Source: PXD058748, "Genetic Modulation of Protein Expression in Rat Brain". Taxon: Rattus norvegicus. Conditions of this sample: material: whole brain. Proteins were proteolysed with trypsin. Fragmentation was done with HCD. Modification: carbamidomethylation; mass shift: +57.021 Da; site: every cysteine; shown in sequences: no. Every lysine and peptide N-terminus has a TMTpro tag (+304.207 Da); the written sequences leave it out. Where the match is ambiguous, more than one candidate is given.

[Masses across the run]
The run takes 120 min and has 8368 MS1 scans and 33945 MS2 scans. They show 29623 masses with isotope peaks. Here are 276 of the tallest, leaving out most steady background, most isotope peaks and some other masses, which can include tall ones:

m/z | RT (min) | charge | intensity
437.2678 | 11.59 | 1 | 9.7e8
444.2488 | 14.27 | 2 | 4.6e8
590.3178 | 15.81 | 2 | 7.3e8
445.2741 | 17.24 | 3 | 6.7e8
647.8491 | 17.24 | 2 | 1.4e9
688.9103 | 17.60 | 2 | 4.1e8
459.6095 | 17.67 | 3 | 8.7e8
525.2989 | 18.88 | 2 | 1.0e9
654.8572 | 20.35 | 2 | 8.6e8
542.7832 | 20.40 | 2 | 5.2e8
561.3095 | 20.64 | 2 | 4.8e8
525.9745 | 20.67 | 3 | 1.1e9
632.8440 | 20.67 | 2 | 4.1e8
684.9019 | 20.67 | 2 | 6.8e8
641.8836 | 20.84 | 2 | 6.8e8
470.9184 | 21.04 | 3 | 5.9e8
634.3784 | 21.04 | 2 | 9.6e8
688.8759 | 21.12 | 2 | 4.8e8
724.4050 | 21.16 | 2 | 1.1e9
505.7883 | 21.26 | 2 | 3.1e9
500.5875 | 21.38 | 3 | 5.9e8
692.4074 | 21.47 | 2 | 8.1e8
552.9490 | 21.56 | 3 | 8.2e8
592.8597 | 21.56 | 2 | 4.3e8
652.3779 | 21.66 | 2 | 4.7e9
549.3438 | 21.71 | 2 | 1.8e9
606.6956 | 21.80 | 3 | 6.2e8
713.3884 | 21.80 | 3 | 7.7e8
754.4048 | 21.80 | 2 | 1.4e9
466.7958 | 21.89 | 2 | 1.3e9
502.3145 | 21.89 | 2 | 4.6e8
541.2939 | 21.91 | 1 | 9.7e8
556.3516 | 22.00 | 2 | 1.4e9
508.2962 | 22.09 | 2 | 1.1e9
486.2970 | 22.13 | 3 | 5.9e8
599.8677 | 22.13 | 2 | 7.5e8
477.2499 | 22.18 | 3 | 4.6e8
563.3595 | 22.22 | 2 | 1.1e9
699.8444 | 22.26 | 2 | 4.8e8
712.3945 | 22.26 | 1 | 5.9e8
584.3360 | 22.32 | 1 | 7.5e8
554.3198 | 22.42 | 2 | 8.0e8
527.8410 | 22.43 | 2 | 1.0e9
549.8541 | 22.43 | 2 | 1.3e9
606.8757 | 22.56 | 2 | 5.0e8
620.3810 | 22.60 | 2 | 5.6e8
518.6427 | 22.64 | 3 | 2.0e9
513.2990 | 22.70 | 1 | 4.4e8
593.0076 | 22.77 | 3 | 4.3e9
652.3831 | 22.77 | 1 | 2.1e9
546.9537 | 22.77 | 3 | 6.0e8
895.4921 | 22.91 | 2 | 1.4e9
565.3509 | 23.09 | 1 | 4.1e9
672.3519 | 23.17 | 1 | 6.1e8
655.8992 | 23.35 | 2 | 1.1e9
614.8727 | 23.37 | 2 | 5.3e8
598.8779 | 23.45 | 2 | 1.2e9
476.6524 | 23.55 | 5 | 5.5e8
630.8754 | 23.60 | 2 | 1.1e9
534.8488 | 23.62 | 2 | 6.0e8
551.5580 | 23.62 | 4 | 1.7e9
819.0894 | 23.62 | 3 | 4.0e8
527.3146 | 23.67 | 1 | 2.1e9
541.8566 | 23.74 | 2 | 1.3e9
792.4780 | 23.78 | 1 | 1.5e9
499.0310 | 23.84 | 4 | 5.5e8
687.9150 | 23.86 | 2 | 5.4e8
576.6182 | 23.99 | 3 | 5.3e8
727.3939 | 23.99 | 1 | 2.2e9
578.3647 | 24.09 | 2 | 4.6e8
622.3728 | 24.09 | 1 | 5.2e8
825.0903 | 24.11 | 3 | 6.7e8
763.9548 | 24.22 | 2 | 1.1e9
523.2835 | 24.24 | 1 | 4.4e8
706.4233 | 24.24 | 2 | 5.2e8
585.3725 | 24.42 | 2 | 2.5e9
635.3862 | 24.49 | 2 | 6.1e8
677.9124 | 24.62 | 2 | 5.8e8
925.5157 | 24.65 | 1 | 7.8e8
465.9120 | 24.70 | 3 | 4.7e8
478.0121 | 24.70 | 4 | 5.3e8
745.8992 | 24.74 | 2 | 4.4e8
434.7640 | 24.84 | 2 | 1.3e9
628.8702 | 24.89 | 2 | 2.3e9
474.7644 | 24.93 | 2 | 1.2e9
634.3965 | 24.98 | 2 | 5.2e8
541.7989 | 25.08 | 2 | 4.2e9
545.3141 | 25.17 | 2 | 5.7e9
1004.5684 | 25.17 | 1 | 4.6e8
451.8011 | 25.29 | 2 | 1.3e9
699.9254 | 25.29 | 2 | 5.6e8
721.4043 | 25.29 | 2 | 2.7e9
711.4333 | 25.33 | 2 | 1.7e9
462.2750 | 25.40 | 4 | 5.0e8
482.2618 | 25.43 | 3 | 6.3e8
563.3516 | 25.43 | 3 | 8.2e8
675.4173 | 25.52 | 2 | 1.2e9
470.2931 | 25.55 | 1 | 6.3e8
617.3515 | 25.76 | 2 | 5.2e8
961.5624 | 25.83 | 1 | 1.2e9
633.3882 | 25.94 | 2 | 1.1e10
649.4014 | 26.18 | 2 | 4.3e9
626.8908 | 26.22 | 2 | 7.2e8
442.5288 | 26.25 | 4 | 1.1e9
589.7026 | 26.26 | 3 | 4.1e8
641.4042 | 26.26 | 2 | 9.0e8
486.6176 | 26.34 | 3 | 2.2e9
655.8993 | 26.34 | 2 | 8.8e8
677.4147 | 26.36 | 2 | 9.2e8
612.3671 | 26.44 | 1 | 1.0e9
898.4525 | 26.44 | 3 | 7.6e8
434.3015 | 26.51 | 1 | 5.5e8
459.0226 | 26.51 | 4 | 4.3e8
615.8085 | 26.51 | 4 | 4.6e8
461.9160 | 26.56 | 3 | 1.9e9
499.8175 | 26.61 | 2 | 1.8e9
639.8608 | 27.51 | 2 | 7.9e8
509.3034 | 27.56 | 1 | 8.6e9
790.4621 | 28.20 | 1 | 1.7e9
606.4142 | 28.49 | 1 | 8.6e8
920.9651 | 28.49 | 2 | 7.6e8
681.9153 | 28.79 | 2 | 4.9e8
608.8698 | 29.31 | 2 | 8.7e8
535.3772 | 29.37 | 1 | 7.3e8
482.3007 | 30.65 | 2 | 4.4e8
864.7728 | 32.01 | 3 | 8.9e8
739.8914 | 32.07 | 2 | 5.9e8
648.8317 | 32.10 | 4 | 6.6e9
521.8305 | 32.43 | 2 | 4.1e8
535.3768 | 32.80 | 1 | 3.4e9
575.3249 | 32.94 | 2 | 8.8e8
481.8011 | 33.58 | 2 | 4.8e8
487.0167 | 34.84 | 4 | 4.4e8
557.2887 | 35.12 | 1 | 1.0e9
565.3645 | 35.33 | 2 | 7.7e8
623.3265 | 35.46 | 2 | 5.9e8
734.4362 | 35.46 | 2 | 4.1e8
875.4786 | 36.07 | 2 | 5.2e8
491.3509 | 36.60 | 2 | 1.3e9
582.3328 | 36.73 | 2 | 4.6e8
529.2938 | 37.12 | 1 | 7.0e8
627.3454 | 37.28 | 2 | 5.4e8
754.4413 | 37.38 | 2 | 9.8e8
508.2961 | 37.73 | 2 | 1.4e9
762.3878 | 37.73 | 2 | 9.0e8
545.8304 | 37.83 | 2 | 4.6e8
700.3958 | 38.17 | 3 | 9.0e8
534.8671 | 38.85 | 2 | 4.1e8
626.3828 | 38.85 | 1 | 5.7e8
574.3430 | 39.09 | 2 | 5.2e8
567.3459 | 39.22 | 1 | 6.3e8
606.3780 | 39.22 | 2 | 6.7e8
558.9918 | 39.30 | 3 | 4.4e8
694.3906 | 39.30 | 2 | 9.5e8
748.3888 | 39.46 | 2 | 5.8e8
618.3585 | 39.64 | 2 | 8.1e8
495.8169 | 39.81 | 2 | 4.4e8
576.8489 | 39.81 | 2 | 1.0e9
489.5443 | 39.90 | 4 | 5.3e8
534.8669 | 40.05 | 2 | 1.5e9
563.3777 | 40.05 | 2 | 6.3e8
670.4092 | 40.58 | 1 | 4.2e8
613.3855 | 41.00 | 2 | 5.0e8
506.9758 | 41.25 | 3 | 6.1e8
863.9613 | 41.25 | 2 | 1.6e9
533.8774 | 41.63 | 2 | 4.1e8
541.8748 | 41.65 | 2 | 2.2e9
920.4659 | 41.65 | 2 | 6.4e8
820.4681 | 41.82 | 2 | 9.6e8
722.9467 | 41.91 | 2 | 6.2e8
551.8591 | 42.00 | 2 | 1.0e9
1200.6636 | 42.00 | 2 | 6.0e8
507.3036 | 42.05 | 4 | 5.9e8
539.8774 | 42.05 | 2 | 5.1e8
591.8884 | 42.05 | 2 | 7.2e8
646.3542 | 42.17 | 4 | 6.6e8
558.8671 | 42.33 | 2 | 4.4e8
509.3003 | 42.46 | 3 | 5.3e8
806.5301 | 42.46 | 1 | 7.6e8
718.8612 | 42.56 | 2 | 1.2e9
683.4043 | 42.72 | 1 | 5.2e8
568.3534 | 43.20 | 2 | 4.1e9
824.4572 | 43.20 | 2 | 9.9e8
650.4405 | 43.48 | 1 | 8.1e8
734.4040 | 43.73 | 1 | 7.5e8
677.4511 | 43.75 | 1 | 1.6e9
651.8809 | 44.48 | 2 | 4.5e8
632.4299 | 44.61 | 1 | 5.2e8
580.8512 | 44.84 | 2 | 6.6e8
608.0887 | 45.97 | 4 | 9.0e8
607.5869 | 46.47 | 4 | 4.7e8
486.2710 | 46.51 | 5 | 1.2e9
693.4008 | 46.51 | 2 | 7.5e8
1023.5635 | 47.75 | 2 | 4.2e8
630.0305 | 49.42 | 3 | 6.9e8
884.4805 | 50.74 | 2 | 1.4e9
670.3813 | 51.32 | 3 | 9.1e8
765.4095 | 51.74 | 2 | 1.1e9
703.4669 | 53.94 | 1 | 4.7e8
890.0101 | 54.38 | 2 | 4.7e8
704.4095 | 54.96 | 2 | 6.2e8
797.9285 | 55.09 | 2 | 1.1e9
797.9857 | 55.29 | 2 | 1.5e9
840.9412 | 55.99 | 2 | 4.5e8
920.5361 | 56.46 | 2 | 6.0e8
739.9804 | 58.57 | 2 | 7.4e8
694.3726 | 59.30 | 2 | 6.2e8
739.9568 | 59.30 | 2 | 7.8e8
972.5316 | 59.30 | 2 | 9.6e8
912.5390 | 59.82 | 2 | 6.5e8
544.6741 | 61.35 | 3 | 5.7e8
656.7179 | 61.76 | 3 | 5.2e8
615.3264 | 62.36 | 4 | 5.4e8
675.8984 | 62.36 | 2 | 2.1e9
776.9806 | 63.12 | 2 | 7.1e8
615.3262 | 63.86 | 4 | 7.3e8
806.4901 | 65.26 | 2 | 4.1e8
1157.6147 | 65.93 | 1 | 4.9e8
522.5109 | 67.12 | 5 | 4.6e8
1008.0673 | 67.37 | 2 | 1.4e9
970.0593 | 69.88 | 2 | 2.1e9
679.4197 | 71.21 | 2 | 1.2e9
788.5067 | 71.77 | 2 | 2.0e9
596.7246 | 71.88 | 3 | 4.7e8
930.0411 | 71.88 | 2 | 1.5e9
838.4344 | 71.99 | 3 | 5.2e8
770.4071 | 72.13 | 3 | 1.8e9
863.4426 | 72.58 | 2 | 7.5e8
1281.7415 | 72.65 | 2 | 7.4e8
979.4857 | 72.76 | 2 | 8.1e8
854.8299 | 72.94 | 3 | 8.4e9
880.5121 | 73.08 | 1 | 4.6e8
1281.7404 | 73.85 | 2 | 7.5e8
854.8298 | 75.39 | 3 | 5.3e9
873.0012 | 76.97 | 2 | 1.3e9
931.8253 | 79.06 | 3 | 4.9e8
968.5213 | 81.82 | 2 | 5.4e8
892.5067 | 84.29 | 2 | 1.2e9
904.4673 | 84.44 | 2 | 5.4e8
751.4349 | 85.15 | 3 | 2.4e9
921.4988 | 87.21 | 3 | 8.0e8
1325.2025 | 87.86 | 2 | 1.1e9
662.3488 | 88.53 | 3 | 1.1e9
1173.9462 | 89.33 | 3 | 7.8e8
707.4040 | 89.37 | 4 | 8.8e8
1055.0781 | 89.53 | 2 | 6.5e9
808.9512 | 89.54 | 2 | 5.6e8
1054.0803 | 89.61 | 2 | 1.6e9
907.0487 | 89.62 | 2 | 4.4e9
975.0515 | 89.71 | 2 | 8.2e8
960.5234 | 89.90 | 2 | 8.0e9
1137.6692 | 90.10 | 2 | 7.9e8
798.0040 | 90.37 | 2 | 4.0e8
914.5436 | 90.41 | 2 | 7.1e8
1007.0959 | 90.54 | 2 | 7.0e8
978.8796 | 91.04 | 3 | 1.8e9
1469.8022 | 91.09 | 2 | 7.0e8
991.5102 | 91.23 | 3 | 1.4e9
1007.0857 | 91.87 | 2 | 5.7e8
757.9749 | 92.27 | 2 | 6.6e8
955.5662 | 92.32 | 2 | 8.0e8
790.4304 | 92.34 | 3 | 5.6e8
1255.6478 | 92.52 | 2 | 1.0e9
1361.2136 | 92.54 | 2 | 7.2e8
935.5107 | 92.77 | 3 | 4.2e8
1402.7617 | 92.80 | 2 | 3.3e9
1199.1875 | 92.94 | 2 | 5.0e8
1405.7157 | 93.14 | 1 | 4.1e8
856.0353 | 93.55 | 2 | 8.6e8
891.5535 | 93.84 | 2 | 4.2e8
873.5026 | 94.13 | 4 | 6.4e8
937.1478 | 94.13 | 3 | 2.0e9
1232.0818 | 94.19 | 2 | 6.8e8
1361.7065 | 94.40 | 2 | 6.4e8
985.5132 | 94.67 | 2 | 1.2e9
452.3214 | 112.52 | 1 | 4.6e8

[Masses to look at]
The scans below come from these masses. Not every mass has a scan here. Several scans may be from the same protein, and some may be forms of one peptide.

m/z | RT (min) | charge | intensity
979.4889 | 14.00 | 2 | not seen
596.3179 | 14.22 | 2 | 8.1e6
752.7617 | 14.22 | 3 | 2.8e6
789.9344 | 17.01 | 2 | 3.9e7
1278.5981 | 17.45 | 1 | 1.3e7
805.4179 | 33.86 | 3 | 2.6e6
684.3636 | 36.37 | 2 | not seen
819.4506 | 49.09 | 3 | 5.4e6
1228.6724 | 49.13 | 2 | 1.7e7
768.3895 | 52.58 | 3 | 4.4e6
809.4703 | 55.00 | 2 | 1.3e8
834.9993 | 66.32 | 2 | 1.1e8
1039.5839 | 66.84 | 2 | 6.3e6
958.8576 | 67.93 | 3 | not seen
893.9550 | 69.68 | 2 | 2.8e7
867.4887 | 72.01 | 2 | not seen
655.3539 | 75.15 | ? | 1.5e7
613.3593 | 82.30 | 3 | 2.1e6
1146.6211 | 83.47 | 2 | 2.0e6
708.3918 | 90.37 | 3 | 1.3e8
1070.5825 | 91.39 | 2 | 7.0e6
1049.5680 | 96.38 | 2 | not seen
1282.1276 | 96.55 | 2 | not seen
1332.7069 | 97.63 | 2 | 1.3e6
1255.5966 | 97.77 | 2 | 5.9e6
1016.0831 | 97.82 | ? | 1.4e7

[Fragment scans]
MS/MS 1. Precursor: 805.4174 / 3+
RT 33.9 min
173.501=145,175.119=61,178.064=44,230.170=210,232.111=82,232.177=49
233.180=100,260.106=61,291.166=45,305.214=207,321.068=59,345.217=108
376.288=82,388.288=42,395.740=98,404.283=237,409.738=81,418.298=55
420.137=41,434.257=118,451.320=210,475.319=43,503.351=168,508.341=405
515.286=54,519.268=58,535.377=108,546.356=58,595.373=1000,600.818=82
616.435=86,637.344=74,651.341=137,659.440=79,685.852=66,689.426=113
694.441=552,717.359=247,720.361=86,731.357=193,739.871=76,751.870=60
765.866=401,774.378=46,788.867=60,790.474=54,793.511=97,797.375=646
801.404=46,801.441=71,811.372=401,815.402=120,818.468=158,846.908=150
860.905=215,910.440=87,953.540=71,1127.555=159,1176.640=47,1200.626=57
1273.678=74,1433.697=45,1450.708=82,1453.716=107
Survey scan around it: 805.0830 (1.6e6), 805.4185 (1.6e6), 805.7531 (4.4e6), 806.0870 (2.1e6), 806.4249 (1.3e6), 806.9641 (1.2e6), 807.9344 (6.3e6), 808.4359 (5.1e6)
Rank 1: LRDEPGGGGGTCCVVSGK
Match probability: 0.99
From: Membrane-associated guanylate kinase, WW and PDZ domain-containing protein 3 (Magi3, Q9JK71)
Fragment annotation:
* 232.111 = CV-28 internal
* 260.106 = CV internal
* 305.214 = intact tag
* 321.068 = CC internal
* 345.217 = b3^2+
* 409.738 = b4^2+
* 418.298 = b1
* 420.137 = CCV internal
* 451.320 = y1
* 508.341 = y2
* 515.286 = b7^2+
* 595.373 = y3
* 600.818 = b10^2+
* 651.341 = b11^2+
* 689.426 = b3
* 694.441 = y4
* 731.357 = b12^2+
* 790.474 = a4
* 793.511 = y5
* 801.441 = b4-17
* 811.372 = b13^2+
* 818.468 = b4
* 860.905 = b14^2+
* 910.440 = b15^2+
* 953.540 = y6
* 1200.626 = b10

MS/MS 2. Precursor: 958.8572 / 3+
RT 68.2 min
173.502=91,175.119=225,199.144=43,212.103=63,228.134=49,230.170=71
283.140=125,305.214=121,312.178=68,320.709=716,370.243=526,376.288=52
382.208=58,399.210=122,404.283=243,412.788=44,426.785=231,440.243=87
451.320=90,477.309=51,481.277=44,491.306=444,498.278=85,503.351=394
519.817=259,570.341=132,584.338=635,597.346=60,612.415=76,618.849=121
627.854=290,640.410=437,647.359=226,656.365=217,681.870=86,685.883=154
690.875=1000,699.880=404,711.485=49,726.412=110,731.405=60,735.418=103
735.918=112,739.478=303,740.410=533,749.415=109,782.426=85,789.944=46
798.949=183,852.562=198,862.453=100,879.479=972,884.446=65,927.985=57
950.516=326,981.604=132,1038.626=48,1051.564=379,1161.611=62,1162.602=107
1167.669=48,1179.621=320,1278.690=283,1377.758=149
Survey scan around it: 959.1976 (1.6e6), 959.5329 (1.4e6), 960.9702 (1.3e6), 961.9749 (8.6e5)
Rank 1: VVHVLEGESGSVVVQTAPGQVVSHR
Match probability: 0.90
From: Hyaluronan and proteoglycan link protein 4 (Hapln4, A0ABK0LGA2)
Fragment annotation:
* 175.119 = y1
* 199.144 = VV internal
* 228.134 = VQ internal
* 283.140 = PGQ internal
* 305.214 = intact tag
* 312.178 = y2
* 320.709 = b3^2+
* 370.243 = b4^2+
* 376.288 = a1
* 382.208 = PGQV internal
* 399.210 = y3
* 404.283 = b1
* 426.785 = b5^2+
* 440.243 = y8^2+
* 481.277 = PGQVV internal
* 491.306 = b6^2+
* 498.278 = y4
* 503.351 = b2
* 519.817 = b7^2+
* 584.338 = b8^2+
* 597.346 = y5
* 612.415 = a3
* 618.849 = b9-18^2+
* 627.854 = b9^2+
* 640.410 = b3
* 647.359 = b10-18^2+
* 656.365 = b10^2+
* 690.875 = b11-18^2+
* 699.880 = b11^2+
* 711.485 = a4
* 739.478 = b4
* 740.410 = b12-18^2+
* 749.415 = b12^2+
* 782.426 = y7
* 789.944 = b13-18^2+
* 798.949 = b13^2+
* 852.562 = b5
* 862.453 = y8-17
* 879.479 = y8
* 950.516 = y9
* 981.604 = b6
* 1038.626 = b7
* 1051.564 = y10
* 1161.611 = y11-18
* 1162.602 = y11-17
* 1167.669 = b8
* 1179.621 = y11
* 1278.690 = y12
* 1377.758 = y13

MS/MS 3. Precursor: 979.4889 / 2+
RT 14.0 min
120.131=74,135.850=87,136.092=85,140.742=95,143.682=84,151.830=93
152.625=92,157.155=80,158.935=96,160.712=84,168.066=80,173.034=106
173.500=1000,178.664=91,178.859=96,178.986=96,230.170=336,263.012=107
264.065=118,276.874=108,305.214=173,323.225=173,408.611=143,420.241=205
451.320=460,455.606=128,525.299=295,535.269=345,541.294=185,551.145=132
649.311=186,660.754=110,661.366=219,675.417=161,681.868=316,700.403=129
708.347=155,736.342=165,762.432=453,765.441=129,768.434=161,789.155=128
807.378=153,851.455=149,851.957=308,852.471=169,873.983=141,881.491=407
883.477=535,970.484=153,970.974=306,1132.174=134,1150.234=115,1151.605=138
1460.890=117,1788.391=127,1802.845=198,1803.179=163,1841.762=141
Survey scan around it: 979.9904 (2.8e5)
Rank 1: DDNSAANNSANEK
Match probability: 0.99
From: Eukaryotic translation initiation factor 4 gamma 2 (Eif4g2, A0ABZ3NNC4)
Fragment annotation:
* 305.214 = intact tag
* 420.241 = b1
* 451.320 = y1
* 535.269 = b2
* 649.311 = b3
* 708.347 = a4
* 736.342 = b4
* 765.441 = y4
* 807.378 = b5
* 852.471 = y5
* 970.484 = p-18^2+
* 970.974 = p-17^2+
* 1151.605 = y8

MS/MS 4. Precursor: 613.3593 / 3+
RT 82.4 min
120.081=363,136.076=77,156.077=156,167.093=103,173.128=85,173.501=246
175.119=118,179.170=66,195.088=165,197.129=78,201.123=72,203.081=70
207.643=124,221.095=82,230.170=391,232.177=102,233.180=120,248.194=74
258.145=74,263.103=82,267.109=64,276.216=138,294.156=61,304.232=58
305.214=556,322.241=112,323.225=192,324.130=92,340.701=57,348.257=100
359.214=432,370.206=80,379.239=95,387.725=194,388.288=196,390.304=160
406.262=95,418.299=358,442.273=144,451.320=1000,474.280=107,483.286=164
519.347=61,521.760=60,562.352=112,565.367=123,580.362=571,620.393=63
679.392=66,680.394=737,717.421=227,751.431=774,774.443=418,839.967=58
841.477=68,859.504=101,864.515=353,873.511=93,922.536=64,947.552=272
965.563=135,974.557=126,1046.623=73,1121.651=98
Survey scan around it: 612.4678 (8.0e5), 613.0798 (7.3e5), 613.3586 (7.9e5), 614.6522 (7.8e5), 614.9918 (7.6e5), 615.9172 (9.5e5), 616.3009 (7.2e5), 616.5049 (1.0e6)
Rank 1: LFDALTVGHEK
Match probability: 0.99
From: DENN domain containing 3 (Dennd3, D4A2H4)
Fragment annotation:
* 120.081 = imm. F
* 167.093 = GH-28 internal
* 173.128 = TV-28 internal
* 195.088 = GH internal
* 201.123 = TV internal
* 258.145 = TVG internal
* 263.103 = FD internal
* 267.109 = HE internal
* 294.156 = VGH internal
* 305.214 = intact tag
* 324.130 = GHE internal
* 359.214 = y3^2+
* 387.725 = y4^2+
* 390.304 = a1
* 418.299 = b1
* 451.320 = y1
* 562.352 = y2-18
* 565.367 = b2
* 580.362 = y2
* 680.394 = b3
* 717.421 = y3
* 751.431 = b4
* 774.443 = y4
* 864.515 = b5
* 873.511 = y5
* 947.552 = b6-18
* 965.563 = b6
* 974.557 = y6
* 1046.623 = b7-18
* 1121.651 = b8

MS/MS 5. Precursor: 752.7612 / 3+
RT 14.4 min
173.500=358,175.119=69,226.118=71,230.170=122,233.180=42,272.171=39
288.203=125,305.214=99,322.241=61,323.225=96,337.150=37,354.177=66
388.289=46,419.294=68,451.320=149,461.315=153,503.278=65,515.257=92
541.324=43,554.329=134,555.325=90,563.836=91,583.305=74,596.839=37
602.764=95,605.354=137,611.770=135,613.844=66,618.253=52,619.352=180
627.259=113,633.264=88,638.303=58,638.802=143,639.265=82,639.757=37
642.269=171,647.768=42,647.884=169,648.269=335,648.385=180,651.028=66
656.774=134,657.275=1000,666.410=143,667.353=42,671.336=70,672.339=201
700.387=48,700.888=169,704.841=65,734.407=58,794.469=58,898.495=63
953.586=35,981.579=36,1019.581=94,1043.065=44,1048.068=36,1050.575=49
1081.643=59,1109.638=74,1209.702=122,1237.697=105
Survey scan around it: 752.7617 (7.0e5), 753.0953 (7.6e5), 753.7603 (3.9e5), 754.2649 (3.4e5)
Rank 1: RPPPTQQQPQQSQK
Match probability: 0.99
From: CXXC-type zinc finger protein 1 (Cxxc1, F7EKZ5)
Fragment annotation:
* 305.214 = intact tag
* 451.320 = y1
* 461.315 = b1
* 555.325 = b7^2+
* 619.352 = b8^2+
* 666.410 = y3
* 794.469 = y4
* 953.586 = a6
* 981.579 = b6
* 1019.581 = y6
* 1081.643 = a7
* 1109.638 = b7
* 1209.702 = a8
* 1237.697 = b8

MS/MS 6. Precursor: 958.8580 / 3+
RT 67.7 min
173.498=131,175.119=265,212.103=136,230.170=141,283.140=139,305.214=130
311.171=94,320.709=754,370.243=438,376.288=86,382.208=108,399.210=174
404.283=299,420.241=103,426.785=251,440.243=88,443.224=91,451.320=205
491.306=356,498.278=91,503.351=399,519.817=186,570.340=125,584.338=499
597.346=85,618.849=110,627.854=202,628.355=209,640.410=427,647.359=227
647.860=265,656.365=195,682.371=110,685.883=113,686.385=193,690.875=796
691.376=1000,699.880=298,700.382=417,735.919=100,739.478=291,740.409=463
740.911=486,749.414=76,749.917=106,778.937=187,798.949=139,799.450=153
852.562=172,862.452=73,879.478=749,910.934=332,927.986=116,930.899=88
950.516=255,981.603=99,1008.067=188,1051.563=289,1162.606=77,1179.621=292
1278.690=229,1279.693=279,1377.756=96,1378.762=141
The same precursor as scan 2. Shared peaks include that scan's y5, y8, y8^2+, y9, y10, y11, y12 and y13.
Rank 1: VVHVLEGESGSVVVQTAPGQVVSHR
Match probability: 0.99
From: Hyaluronan and proteoglycan link protein 4 (Hapln4, A0ABK0LGA2)
Fragment annotation:
* 175.119 = y1
* 283.140 = PGQ internal
* 305.214 = intact tag
* 320.709 = b3^2+
* 370.243 = b4^2+
* 376.288 = a1
* 382.208 = PGQV internal
* 399.210 = y3
* 404.283 = b1
* 426.785 = b5^2+
* 440.243 = y8^2+
* 491.306 = b6^2+
* 498.278 = y4
* 503.351 = b2
* 519.817 = b7^2+
* 584.338 = b8^2+
* 597.346 = y5
* 618.849 = b9-18^2+
* 627.854 = b9^2+
* 628.355 = b9^2+ 13C
* 640.410 = b3
* 647.359 = b10-18^2+
* 647.860 = b10-18^2+ 13C
* 656.365 = b10^2+
* 690.875 = b11-18^2+
* 691.376 = b11-18^2+ 13C
* 699.880 = b11^2+
* 700.382 = b11^2+ 13C
* 739.478 = b4
* 740.409 = b12-18^2+
* 740.911 = b12-18^2+ 13C
* 749.414 = b12^2+
* 749.917 = b12^2+ 13C
* 798.949 = b13^2+
* 799.450 = b13^2+ 13C
* 852.562 = b5
* 862.452 = y8-17
* 879.478 = y8
* 950.516 = y9
* 981.603 = b6
* 1051.563 = y10
* 1162.606 = y11-17
* 1179.621 = y11
* 1278.690 = y12
* 1279.693 = y12 13C
* 1377.756 = y13
* 1378.762 = y13 13C

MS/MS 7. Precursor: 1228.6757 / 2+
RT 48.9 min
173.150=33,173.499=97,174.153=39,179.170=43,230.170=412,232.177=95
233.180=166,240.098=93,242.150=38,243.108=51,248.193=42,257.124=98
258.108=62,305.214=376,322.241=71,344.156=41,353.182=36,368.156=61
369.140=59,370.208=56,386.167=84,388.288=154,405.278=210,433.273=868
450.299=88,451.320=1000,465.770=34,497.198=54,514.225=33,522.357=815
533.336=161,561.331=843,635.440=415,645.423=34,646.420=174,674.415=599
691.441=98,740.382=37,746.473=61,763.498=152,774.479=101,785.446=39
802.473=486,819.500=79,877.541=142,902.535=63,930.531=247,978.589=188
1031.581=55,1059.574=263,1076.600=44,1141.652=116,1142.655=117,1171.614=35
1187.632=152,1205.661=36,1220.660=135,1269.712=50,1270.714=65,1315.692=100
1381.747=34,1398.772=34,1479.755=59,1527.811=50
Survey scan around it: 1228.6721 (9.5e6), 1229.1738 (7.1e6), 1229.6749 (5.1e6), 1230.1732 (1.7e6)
Rank 1: QQLQQEQQYTNQLAK
Match probability: 0.99
From: Syntaxin-7 (Stx7, O70257)
Fragment annotation:
* 240.098 = QE-18 internal
* 242.150 = QL internal
* 243.108 = NQ internal
* 257.124 = QQ internal
* 258.108 = QE internal
* 305.214 = intact tag
* 344.156 = TNQ internal
* 368.156 = QQE-18 internal
* 370.208 = QLQ internal
* 386.167 = QQE internal
* 405.278 = a1
* 433.273 = b1
* 451.320 = y1
* 514.225 = QQEQ internal
* 522.357 = y2
* 533.336 = a2
* 561.331 = b2
* 635.440 = y3
* 646.420 = a3
* 674.415 = b3
* 746.473 = y4-17
* 763.498 = y4
* 774.479 = a4
* 785.446 = b4-17
* 802.473 = b4
* 877.541 = y5
* 902.535 = a5
* 930.531 = b5
* 978.589 = y6
* 1031.581 = a6
* 1059.574 = b6
* 1141.652 = y7
* 1142.655 = y7 13C
* 1187.632 = b7
* 1269.712 = y8
* 1270.714 = y8 13C
* 1315.692 = b8

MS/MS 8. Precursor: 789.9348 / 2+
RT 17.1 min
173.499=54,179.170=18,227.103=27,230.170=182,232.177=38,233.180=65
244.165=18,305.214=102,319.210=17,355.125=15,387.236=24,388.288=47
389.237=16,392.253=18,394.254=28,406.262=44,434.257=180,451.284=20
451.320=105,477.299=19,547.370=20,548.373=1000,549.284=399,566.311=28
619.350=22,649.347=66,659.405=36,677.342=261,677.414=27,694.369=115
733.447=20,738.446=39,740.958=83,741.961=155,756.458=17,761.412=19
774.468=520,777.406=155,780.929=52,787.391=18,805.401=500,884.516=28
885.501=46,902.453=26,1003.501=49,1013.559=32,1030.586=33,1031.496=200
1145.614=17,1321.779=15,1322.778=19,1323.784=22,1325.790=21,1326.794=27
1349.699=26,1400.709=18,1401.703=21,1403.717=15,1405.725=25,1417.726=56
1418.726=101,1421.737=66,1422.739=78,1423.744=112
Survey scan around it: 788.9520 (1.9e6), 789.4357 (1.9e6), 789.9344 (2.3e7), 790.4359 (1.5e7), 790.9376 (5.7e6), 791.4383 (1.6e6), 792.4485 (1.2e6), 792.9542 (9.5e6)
Rank 1: EDQQPEPK
Match probability: 0.99
From: Small ArfGAP 1 (Smap1, A0ABK0L9X6)
Fragment annotation:
* 227.103 = PE internal
* 305.214 = intact tag
* 406.262 = a1
* 434.257 = b1
* 451.320 = y1
* 548.373 = y2
* 549.284 = b2
* 649.347 = a3
* 659.405 = y3-18
* 677.342 = b3
* 677.414 = y3
* 756.458 = y4-18
* 774.468 = y4
* 777.406 = a4
* 780.929 = p-18^2+
* 787.391 = b4-18
* 805.401 = b4
* 884.516 = y5-18
* 885.501 = y5-17
* 902.453 = b5
* 1003.501 = a6
* 1013.559 = y6-17
* 1030.586 = y6
* 1031.496 = b6
* 1145.614 = y7

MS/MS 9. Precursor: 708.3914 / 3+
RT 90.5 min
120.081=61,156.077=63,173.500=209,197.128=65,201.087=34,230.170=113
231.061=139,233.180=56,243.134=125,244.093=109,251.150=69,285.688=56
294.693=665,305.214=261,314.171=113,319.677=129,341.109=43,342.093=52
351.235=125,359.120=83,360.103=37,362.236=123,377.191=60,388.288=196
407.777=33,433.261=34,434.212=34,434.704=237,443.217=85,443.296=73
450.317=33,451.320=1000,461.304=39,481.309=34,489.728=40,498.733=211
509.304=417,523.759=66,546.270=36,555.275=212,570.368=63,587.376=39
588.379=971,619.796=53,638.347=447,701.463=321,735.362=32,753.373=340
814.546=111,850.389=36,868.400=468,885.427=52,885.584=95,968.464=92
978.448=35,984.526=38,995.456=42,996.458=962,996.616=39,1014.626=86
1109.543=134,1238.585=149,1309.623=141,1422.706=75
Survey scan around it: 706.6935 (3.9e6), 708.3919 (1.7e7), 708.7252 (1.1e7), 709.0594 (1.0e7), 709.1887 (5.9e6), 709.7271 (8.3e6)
Rank 1: GFEDDQIEALLHK
Match probability: 0.99
From: Presequence protease, mitochondrial (Pitrm1, A0A0G2K6D5)
Fragment annotation:
* 120.081 = imm. F
* 201.087 = EA internal
* 231.061 = DD internal
* 243.134 = IE internal
* 244.093 = DQ internal
* 251.150 = LH internal
* 294.693 = y2^2+
* 305.214 = intact tag
* 314.171 = IEA internal
* 342.093 = EDD-18 internal
* 351.235 = y3^2+
* 359.120 = DDQ internal
* 360.103 = EDD internal
* 362.236 = b1
* 407.777 = y4^2+
* 443.296 = y5^2+
* 451.320 = y1
* 481.309 = a2
* 509.304 = b2
* 570.368 = y2-18
* 588.379 = y2
* 638.347 = b3
* 701.463 = y3
* 735.362 = b4-18
* 753.373 = b4
* 814.546 = y4
* 850.389 = b5-18
* 868.400 = b5
* 885.584 = y5
* 968.464 = a6
* 978.448 = b6-18
* 996.458 = b6
* 996.616 = y6-18
* 1014.626 = y6
* 1109.543 = b7
* 1238.585 = b8
* 1309.623 = b9
* 1422.706 = b10

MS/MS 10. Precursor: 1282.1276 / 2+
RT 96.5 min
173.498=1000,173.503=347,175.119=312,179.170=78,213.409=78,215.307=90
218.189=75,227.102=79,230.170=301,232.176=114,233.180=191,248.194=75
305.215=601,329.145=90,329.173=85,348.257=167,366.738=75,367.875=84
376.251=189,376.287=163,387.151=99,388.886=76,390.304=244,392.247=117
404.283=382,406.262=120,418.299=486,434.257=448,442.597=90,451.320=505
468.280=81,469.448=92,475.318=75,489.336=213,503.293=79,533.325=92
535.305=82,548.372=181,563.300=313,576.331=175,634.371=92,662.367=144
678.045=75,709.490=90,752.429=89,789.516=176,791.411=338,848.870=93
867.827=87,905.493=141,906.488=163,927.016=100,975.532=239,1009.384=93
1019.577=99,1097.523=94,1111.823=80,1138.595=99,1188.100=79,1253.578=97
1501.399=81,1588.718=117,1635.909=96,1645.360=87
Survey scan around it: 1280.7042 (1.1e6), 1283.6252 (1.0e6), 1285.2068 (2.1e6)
Rank 1: EEVELAYQEAMFNMATLNR
Match probability: 0.99
From: Selenide, water dikinase 2 (rCG_40148, A0A8I6AUE8)
Fragment annotation:
* 175.119 = y1
* 305.215 = intact tag
* 329.145 = QEA internal
* 406.262 = a1
* 434.257 = b1
* 503.293 = y4
* 535.305 = a2
* 563.300 = b2
* 634.371 = a3
* 662.367 = b3
* 791.411 = b4
* 975.532 = b6
* 1097.523 = y9
* 1138.595 = b7
* 1588.718 = y13

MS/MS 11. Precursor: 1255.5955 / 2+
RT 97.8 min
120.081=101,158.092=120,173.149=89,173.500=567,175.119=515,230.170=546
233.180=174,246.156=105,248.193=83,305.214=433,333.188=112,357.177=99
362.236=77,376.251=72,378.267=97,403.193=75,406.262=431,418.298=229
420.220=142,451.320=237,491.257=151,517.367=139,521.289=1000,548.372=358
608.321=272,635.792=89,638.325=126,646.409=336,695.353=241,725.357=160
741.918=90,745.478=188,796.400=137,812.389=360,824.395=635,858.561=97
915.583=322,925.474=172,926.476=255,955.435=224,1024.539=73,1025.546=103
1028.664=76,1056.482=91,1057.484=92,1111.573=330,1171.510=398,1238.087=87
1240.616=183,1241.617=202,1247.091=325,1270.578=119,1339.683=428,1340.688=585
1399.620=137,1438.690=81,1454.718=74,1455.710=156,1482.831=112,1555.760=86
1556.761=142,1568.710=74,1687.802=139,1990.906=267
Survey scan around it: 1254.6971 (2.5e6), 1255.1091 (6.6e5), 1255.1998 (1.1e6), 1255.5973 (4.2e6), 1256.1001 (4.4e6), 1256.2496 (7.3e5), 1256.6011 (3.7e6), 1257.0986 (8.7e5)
Rank 1: TDSSEMTDVESVISSFASSAR
Match probability: 0.99
From: Protein kinase inhibitor beta, cAMP dependent, catalytic, isoform CRA_a (Pkib, F6Q5H6)
Fragment annotation:
* 120.081 = imm. F
* 158.092 = y1-17
* 175.119 = y1
* 246.156 = y2
* 305.214 = intact tag
* 333.188 = y3
* 378.267 = a1
* 403.193 = y4-17
* 406.262 = b1
* 420.220 = y4
* 491.257 = y5
* 521.289 = b2
* 608.321 = b3
* 638.325 = y6
* 695.353 = b4
* 725.357 = y7
* 796.400 = a5
* 812.389 = y8
* 824.395 = b5
* 925.474 = y9
* 955.435 = b6
* 1024.539 = y10
* 1056.482 = b7
* 1057.484 = b7 13C
* 1111.573 = y11
* 1171.510 = b8
* 1240.616 = y12
* 1241.617 = y12 13C
* 1247.091 = p-17^2+
* 1270.578 = b9
* 1339.683 = y13
* 1340.688 = y13 13C
* 1399.620 = b10
* 1454.718 = y14
* 1555.760 = y15
* 1556.761 = y15 13C

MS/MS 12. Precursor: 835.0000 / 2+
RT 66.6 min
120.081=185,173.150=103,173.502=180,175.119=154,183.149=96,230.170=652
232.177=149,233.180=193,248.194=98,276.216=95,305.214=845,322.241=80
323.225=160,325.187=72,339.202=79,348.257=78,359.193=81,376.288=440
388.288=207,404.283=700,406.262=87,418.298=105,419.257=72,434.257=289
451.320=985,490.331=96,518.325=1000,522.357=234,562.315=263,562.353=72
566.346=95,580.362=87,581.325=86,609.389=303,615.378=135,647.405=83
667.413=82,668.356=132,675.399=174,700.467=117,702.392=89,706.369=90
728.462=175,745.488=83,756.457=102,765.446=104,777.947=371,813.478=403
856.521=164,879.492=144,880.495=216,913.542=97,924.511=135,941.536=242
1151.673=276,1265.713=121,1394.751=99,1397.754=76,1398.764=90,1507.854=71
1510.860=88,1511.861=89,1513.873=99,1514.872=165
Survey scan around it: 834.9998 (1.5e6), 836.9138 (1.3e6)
Rank 1: VNPIQGFSAK
Match probability: 0.99
From: Cytochrome c oxidase subunit 4 isoform 1, mitochondrial (Cox4i1, P10888)
Fragment annotation:
* 120.081 = imm. F
* 305.214 = intact tag
* 325.187 = NPI internal
* 339.202 = PIQ internal
* 376.288 = a1
* 404.283 = b1
* 451.320 = y1
* 490.331 = a2
* 518.325 = b2
* 522.357 = y2
* 609.389 = y3
* 615.378 = b3
* 700.467 = a4
* 728.462 = b4
* 756.457 = y4
* 813.478 = y5
* 856.521 = b5
* 913.542 = b6
* 924.511 = y6-17
* 941.536 = y6
* 1151.673 = y8
* 1265.713 = y9

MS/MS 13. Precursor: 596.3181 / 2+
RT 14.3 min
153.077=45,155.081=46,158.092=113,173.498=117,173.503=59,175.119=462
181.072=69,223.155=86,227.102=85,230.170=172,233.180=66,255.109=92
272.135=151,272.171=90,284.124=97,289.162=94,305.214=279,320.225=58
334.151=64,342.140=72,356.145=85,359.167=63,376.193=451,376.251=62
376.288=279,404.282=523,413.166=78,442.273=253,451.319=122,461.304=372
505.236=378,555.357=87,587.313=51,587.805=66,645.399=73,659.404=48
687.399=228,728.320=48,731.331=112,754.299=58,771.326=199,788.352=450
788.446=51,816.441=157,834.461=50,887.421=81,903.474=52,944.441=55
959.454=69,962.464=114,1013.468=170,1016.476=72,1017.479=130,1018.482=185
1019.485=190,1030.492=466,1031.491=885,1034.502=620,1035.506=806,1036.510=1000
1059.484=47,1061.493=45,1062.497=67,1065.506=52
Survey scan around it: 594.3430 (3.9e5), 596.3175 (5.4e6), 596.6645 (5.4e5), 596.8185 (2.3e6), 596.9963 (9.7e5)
Rank 1: VGPEESNR
Match probability: 0.99
From: Rab effector MyRIP (Myrip, Q7TNY7)
Fragment annotation:
* 158.092 = y1-17
* 175.119 = y1
* 272.135 = y2-17
* 284.124 = GPE internal
* 289.162 = y2
* 305.214 = intact tag
* 356.145 = PEE internal
* 359.167 = y3-17
* 376.193 = y3
* 376.288 = a1
* 404.282 = b1
* 413.166 = GPEE internal
* 461.304 = b2
* 505.236 = y4
* 587.313 = p-18^2+
* 587.805 = p-17^2+
* 659.404 = a4
* 687.399 = b4
* 731.331 = y6
* 771.326 = y7-17
* 788.352 = y7
* 788.446 = a5
* 816.441 = b5
* 903.474 = b6

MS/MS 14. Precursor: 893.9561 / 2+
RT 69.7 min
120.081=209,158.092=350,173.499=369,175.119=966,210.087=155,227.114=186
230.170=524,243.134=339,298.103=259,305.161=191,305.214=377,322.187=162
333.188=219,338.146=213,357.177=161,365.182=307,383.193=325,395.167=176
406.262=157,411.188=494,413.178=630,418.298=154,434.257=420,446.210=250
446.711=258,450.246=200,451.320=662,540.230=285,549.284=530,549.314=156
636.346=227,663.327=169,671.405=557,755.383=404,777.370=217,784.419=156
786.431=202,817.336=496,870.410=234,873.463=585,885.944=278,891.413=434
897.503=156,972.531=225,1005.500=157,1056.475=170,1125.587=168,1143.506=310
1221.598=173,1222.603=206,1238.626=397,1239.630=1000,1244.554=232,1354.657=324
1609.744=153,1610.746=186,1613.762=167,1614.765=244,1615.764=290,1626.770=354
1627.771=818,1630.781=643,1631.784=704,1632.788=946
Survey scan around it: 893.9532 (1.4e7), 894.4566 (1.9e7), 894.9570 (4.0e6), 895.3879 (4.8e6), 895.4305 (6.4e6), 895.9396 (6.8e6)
Rank 1: EDNNNLFSVQFR
Match probability: 0.99
From: Presequence protease, mitochondrial (Pitrm1, A0A0G2K6D5)
Fragment annotation:
* 120.081 = imm. F
* 158.092 = y1-17
* 175.119 = y1
* 305.161 = y2-17
* 305.214 = intact tag
* 322.187 = y2
* 406.262 = a1
* 434.257 = b1
* 450.246 = y3
* 549.284 = b2
* 549.314 = y4
* 636.346 = y5
* 663.327 = b3
* 777.370 = b4
* 891.413 = b5
* 1221.598 = y10-17
* 1222.603 = y10-17 13C
* 1238.626 = y10

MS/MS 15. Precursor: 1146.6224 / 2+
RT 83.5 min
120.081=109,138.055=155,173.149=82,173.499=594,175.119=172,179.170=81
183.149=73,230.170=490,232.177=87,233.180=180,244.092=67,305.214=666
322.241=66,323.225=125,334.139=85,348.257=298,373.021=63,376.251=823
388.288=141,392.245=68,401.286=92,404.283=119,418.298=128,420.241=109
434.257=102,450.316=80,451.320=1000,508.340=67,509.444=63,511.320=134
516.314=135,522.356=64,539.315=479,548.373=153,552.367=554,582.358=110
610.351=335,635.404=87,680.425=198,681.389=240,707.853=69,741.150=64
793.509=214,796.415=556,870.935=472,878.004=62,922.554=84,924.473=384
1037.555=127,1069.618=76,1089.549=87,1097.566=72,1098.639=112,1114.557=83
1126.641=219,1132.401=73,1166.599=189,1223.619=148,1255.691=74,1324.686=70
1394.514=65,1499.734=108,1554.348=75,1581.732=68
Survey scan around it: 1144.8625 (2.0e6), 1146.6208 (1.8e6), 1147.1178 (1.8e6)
Rank 1: AYAADQLEGFELQTK
Match probability: 0.99
From: GRIP and coiled-coil domain-containing protein 1 (Gcc1, A6IEA5)
Fragment annotation:
* 120.081 = imm. F
* 244.092 = DQ internal
* 305.214 = intact tag
* 334.139 = EGF internal
* 348.257 = a1
* 376.251 = b1
* 451.320 = y1
* 511.320 = a2
* 539.315 = b2
* 552.367 = y2
* 582.358 = a3
* 610.351 = b3
* 680.425 = y3
* 681.389 = b4
* 793.509 = y4
* 796.415 = b5
* 922.554 = y5
* 924.473 = b6
* 1037.555 = b7
* 1069.618 = y6
* 1126.641 = y7
* 1166.599 = b8
* 1223.619 = b9
* 1255.691 = y8
* 1499.734 = b11

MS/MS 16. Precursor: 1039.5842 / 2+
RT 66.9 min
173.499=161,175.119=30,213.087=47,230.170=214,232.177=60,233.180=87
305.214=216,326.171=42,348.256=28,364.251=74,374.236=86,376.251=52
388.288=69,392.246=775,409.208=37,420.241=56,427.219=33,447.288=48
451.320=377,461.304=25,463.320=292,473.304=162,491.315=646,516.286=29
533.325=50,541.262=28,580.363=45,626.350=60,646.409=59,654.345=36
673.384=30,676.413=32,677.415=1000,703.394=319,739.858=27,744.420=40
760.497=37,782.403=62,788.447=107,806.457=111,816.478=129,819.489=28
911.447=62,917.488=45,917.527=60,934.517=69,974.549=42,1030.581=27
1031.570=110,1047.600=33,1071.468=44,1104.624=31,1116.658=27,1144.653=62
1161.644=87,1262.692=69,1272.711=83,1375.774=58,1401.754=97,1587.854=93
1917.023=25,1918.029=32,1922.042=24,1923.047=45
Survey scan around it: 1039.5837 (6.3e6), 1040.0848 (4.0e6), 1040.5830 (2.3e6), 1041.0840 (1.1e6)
Rank 1: SVPDLTGGLQEPEK
Match probability: 0.99
From: Ankyrin repeat domain 27 (Ankrd27, A0A8I5ZNY3)
Fragment annotation:
* 213.087 = PD internal
* 305.214 = intact tag
* 326.171 = PDL internal
* 364.251 = a1
* 392.246 = b1
* 427.219 = PDLT internal
* 451.320 = y1
* 463.320 = a2
* 473.304 = b2-18
* 491.315 = b2
* 541.262 = PDLTGG internal
* 580.363 = y2
* 677.415 = y3
* 703.394 = b4
* 788.447 = y4-18
* 806.457 = y4
* 816.478 = b5
* 917.488 = y5-17
* 917.527 = b6
* 934.517 = y5
* 974.549 = b7
* 1030.581 = p-18^2+
* 1031.570 = b8
* 1047.600 = y6
* 1104.624 = y7
* 1116.658 = a9
* 1144.653 = b9
* 1161.644 = y8
* 1262.692 = y9
* 1272.711 = b10
* 1375.774 = y10
* 1401.754 = b11
* 1587.854 = y12

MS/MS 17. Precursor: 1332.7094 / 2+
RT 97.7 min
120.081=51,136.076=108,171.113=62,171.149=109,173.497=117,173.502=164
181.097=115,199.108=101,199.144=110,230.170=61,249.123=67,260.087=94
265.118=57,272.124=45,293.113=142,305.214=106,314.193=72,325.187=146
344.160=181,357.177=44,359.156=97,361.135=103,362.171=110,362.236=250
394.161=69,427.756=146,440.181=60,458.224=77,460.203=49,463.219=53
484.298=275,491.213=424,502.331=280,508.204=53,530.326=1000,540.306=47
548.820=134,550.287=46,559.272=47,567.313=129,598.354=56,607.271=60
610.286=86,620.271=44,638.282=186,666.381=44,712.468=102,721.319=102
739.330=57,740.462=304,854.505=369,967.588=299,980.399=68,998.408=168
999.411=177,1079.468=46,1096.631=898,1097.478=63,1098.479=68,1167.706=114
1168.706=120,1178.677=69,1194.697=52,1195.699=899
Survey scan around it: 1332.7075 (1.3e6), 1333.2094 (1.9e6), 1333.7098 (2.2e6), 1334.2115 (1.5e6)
Rank 1: GPAPLNLEVPTYEFTSGDVVVVG
Match probability: 0.90
From: Cytochrome b-c1 complex subunit Rieske, mitochondrial (Uqcrfs1, P20788)
Fragment annotation:
* 120.081 = imm. F
* 136.076 = imm. Y
* 171.113 = PT-28 internal
* 171.149 = VV-28 internal
* 181.097 = PT-18 internal
* 199.108 = PT internal
* 199.144 = VV internal
* 249.123 = FT internal
* 260.087 = SGD internal
* 265.118 = TY internal
* 272.124 = GDV internal
* 293.113 = YE internal
* 305.214 = intact tag
* 325.187 = PLN internal
* 344.160 = PTY-18 internal
* 357.177 = NLE internal
* 359.156 = SGDV internal
* 361.135 = TSGD internal
* 362.171 = PTY internal
* 362.236 = b1
* 394.161 = TYE internal
* 440.181 = YEF internal
* 491.213 = PTYE internal
* 502.331 = a3
* 530.326 = b3
* 567.313 = PLNLE internal
* 638.282 = PTYEF internal
* 666.381 = PLNLEV internal
* 712.468 = a5
* 739.330 = PTYEFT internal
* 740.462 = b5
* 854.505 = b6
* 967.588 = b7
* 1096.631 = b8
* 1167.706 = a9
* 1168.706 = a9 13C
* 1178.677 = b9-17
* 1195.699 = b9

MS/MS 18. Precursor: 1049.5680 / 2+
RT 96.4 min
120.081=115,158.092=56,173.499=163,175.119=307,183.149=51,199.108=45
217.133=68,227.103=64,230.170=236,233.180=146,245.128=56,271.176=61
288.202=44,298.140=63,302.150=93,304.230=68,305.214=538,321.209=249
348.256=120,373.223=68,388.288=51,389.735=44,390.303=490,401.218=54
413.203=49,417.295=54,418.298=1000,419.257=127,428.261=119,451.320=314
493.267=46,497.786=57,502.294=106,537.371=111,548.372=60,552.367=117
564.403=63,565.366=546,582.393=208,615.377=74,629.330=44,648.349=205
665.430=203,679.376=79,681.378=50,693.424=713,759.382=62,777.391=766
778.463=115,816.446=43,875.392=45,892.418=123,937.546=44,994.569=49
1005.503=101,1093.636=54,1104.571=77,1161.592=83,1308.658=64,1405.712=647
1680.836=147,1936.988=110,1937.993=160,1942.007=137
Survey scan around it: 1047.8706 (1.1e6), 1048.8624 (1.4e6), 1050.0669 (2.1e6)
Rank 1: LFQPFGVIDECTVLR
Match probability: 0.99
From: CUGBP, Elav-like family member 5 (Celf5, D4A8V0)
Fragment annotation:
* 120.081 = imm. F
* 158.092 = y1-17
* 175.119 = y1
* 217.133 = PF-28 internal
* 245.128 = PF internal
* 271.176 = y2-17
* 288.202 = y2
* 302.150 = PFG internal
* 305.214 = intact tag
* 390.303 = a1
* 401.218 = PFGV internal
* 418.298 = b1
* 537.371 = a2
* 565.366 = b2
* 629.330 = PFGVID internal
* 648.349 = y5
* 665.430 = a3
* 693.424 = b3
* 759.382 = y6-18
* 777.391 = y6
* 875.392 = y7-17
* 892.418 = y7
* 937.546 = b5
* 994.569 = b6
* 1005.503 = y8
* 1093.636 = b7
* 1104.571 = y9
* 1161.592 = y10
* 1308.658 = y11
* 1405.712 = y12
* 1680.836 = y14

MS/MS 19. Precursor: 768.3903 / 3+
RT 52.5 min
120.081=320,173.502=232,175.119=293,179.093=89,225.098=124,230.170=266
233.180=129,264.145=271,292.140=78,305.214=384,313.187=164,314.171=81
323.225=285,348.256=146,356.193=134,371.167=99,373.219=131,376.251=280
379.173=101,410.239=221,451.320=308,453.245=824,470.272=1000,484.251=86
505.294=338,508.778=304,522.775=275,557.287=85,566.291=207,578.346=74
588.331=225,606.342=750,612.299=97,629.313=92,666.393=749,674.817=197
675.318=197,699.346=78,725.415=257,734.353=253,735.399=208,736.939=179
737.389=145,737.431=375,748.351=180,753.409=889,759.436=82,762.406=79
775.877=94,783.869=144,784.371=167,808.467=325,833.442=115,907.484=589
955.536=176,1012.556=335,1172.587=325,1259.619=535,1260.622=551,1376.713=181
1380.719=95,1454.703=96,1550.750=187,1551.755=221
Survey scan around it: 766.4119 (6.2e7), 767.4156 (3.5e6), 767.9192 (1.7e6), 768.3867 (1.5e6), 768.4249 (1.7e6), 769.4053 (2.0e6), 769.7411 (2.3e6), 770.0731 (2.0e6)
Rank 1: AETFPGHSCGFAAPVPPTR
Match probability: 0.99
From: Rho GTPase activating protein 32 (Arhgap32, A0ABK0LN08)
Fragment annotation:
* 120.081 = imm. F
* 175.119 = y1
* 225.098 = HS internal
* 292.140 = PGH internal
* 305.214 = intact tag
* 348.256 = a1
* 356.193 = y3-17
* 373.219 = y3
* 376.251 = b1
* 379.173 = PGHS internal
* 453.245 = y4-17
* 470.272 = y4
* 505.294 = b2
* 522.775 = b7^2+
* 557.287 = b8-18^2+
* 566.291 = b8^2+
* 578.346 = a3
* 588.331 = b3-18
* 606.342 = b3
* 666.393 = y6
* 674.817 = b10^2+
* 675.318 = b10^2+ 13C
* 725.415 = a4
* 735.399 = b4-18
* 737.431 = y7
* 748.351 = b11^2+
* 753.409 = b4
* 775.877 = y15^2+
* 783.869 = b12^2+
* 784.371 = b12^2+ 13C
* 808.467 = y8
* 907.484 = b6
* 955.536 = y9
* 1012.556 = y10
* 1172.587 = y11
* 1259.619 = y12
* 1260.622 = y12 13C
* 1550.750 = y15
* 1551.755 = y15 13C

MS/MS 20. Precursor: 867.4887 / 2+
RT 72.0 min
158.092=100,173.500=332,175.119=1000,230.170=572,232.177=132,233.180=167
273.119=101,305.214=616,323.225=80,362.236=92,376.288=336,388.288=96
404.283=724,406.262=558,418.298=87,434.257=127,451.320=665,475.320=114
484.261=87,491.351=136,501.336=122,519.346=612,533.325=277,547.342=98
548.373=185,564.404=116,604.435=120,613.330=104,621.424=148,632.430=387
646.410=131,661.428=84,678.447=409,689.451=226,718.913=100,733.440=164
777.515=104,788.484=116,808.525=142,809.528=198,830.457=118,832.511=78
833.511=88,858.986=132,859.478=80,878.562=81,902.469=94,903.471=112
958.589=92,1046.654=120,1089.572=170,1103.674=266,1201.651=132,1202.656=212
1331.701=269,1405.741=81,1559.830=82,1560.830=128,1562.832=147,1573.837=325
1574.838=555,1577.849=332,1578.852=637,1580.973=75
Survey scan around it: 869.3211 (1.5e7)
Rank 1: VELSVSGQNLLDR
Match probability: 0.99
From: Copine-2 (Cpne2, F1M1L9)
Fragment annotation:
* 158.092 = y1-17
* 175.119 = y1
* 273.119 = y2-17
* 305.214 = intact tag
* 376.288 = a1
* 404.283 = b1
* 533.325 = b2
* 613.330 = y5-17
* 646.410 = b3
* 733.440 = b4
* 832.511 = b5
* 902.469 = y8
* 1201.651 = y11

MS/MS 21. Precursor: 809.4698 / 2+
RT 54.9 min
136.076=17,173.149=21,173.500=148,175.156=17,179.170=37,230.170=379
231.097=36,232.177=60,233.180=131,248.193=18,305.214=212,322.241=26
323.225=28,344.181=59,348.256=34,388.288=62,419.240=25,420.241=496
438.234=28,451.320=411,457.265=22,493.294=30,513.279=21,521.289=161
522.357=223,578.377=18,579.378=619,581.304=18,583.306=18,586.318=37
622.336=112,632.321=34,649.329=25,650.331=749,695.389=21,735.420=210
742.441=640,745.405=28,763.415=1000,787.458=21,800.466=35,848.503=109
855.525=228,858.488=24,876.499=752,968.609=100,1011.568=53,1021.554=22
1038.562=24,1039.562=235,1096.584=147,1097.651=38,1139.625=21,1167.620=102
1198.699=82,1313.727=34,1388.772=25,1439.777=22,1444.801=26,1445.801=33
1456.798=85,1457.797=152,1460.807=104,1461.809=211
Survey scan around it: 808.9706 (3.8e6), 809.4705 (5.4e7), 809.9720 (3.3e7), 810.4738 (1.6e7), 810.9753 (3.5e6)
Rank 1: DTELIYGAK
Match probability: 0.99
From: Nitric oxide synthase 1 (Nos1, P29476)
Fragment annotation:
* 136.076 = imm. Y
* 231.097 = TE internal
* 305.214 = intact tag
* 344.181 = TEL internal
* 420.241 = b1
* 451.320 = y1
* 457.265 = TELI internal
* 493.294 = a2
* 521.289 = b2
* 522.357 = y2
* 579.378 = y3
* 622.336 = a3
* 632.321 = b3-18
* 650.331 = b3
* 735.420 = a4
* 742.441 = y4
* 745.405 = b4-18
* 763.415 = b4
* 800.466 = p-18^2+
* 848.503 = a5
* 855.525 = y5
* 858.488 = b5-18
* 876.499 = b5
* 968.609 = y6
* 1011.568 = a6
* 1021.554 = b6-18
* 1039.562 = b6
* 1096.584 = b7
* 1097.651 = y7
* 1139.625 = a8
* 1167.620 = b8
* 1198.699 = y8

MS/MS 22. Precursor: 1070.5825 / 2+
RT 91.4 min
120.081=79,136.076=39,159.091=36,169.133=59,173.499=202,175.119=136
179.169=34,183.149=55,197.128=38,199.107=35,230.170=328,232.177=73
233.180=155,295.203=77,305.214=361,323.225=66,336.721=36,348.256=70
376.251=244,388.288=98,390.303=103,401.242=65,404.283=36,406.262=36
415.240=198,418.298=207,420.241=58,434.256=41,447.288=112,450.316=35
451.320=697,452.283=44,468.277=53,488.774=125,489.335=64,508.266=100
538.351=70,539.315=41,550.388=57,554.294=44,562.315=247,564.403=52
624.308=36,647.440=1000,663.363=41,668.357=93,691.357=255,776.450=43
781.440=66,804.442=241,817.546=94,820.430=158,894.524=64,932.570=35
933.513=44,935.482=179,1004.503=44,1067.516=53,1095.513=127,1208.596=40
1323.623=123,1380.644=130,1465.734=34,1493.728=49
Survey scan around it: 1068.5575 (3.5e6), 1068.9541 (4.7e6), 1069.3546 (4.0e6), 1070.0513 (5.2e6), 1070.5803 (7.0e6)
Rank 1: AADELMCIDGIPVK
Match probability: 0.99
From: Membrane-associated guanylate kinase, WW and PDZ domain-containing protein 3 (Magi3, Q9JK71)
Fragment annotation:
* 169.133 = PV-28 internal
* 197.128 = PV internal
* 305.214 = intact tag
* 348.256 = a1
* 376.251 = b1
* 447.288 = b2
* 451.320 = y1
* 550.388 = y2
* 562.315 = b3
* 647.440 = y3
* 663.363 = a4
* 691.357 = b4
* 776.450 = a5
* 804.442 = b5
* 817.546 = y5
* 932.570 = y6
* 935.482 = b6
* 1067.516 = a7
* 1095.513 = b7
* 1208.596 = b8
* 1323.623 = b9
* 1380.644 = b10
* 1465.734 = a11
* 1493.728 = b11

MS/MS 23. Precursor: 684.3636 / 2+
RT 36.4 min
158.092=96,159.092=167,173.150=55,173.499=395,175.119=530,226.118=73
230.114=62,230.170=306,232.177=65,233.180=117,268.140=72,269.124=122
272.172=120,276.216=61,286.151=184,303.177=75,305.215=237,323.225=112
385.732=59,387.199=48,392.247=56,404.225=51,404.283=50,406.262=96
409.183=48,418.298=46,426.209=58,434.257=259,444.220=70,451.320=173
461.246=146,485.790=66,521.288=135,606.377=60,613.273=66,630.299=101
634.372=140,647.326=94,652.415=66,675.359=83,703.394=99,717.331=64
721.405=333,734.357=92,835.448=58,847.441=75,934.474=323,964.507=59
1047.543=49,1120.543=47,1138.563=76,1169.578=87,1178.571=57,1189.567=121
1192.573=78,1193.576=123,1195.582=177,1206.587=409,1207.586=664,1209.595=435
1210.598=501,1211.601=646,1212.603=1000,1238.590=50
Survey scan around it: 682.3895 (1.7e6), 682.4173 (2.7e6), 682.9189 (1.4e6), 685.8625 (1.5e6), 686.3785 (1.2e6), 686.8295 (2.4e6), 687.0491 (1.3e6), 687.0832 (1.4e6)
Rank 1: ESLSWGTQR
Match probability: 0.99
From: Voltage-dependent N-type calcium channel subunit alpha-1B (Cacna1b, Q02294)
Fragment annotation:
* 158.092 = y1-17
* 159.092 = imm. W
* 175.119 = y1
* 286.151 = y2-17
* 303.177 = y2
* 305.215 = intact tag
* 387.199 = y3-17
* 404.225 = y3
* 406.262 = a1
* 434.257 = b1
* 444.220 = y4-17
* 461.246 = y4
* 521.288 = b2
* 606.377 = a3
* 630.299 = y5-17
* 634.372 = b3
* 647.326 = y5
* 675.359 = p-18^2+
* 703.394 = b4-18
* 717.331 = y6-17
* 721.405 = b4
* 734.357 = y6
* 847.441 = y7
* 934.474 = y8
* 964.507 = b6
* 1047.543 = b7-18

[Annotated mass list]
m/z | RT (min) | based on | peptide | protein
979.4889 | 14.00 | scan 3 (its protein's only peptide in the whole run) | DDNSAANNSANEK | Eif4g2 (rests on one peptide)
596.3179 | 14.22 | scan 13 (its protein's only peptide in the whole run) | VGPEESNR | Myrip (rests on one peptide)
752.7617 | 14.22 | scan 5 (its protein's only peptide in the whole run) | RPPPTQQQPQQSQK | Cxxc1 (rests on one peptide)
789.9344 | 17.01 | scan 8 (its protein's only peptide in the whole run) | EDQQPEPK | Smap1 (rests on one peptide)
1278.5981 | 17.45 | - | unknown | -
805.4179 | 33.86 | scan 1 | LRDEPGGGGGTCCVVSGK | Magi3
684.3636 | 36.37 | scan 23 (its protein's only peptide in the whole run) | ESLSWGTQR | Cacna1b (rests on one peptide)
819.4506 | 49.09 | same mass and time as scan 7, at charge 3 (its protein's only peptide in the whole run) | QQLQQEQQYTNQLAK | Stx7 (rests on one peptide)
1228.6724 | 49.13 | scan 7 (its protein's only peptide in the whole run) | QQLQQEQQYTNQLAK | Stx7 (rests on one peptide)
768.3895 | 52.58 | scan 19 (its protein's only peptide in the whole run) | AETFPGHSCGFAAPVPPTR | Arhgap32 (rests on one peptide)
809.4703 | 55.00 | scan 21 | DTELIYGAK | Nos1
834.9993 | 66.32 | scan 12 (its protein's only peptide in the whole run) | VNPIQGFSAK | Cox4i1 (rests on one peptide)
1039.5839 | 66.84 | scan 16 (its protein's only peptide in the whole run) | SVPDLTGGLQEPEK | Ankrd27 (rests on one peptide)
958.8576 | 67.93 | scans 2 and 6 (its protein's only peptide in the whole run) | VVHVLEGESGSVVVQTAPGQVVSHR | Hapln4 (rests on one peptide)
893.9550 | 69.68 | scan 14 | EDNNNLFSVQFR | Pitrm1
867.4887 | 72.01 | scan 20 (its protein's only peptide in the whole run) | VELSVSGQNLLDR | Cpne2 (rests on one peptide)
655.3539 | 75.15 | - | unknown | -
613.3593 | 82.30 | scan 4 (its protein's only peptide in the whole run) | LFDALTVGHEK | Dennd3 (rests on one peptide)
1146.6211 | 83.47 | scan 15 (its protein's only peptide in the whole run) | AYAADQLEGFELQTK | Gcc1 (rests on one peptide)
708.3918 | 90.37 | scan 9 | GFEDDQIEALLHK | Pitrm1
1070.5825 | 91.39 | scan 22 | AADELMCIDGIPVK | Magi3
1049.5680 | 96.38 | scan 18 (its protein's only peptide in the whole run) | LFQPFGVIDECTVLR | Celf5 (rests on one peptide)
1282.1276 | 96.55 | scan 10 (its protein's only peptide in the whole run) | EEVELAYQEAMFNMATLNR | Selenide, water dikinase 2 (A0A8I6AUE8) (rests on one peptide)
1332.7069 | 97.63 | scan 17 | GPAPLNLEVPTYEFTSGDVVVVG | Uqcrfs1
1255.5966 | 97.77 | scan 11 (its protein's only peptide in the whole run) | TDSSEMTDVESVISSFASSAR | Pkib (rests on one peptide)
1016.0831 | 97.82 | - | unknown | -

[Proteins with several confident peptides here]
- Scans 1 and 22: 2 peptides of Membrane-associated guanylate kinase, WW and PDZ domain-containing protein 3 (Magi3, Q9JK71). These scans cover residues 48-65 and 772-785 of its 1470 residues.
- Scans 9 and 14: 2 peptides of Presequence protease, mitochondrial (Pitrm1, A0A0G2K6D5). These scans cover residues 81-92 and 418-430 of its 1035 residues.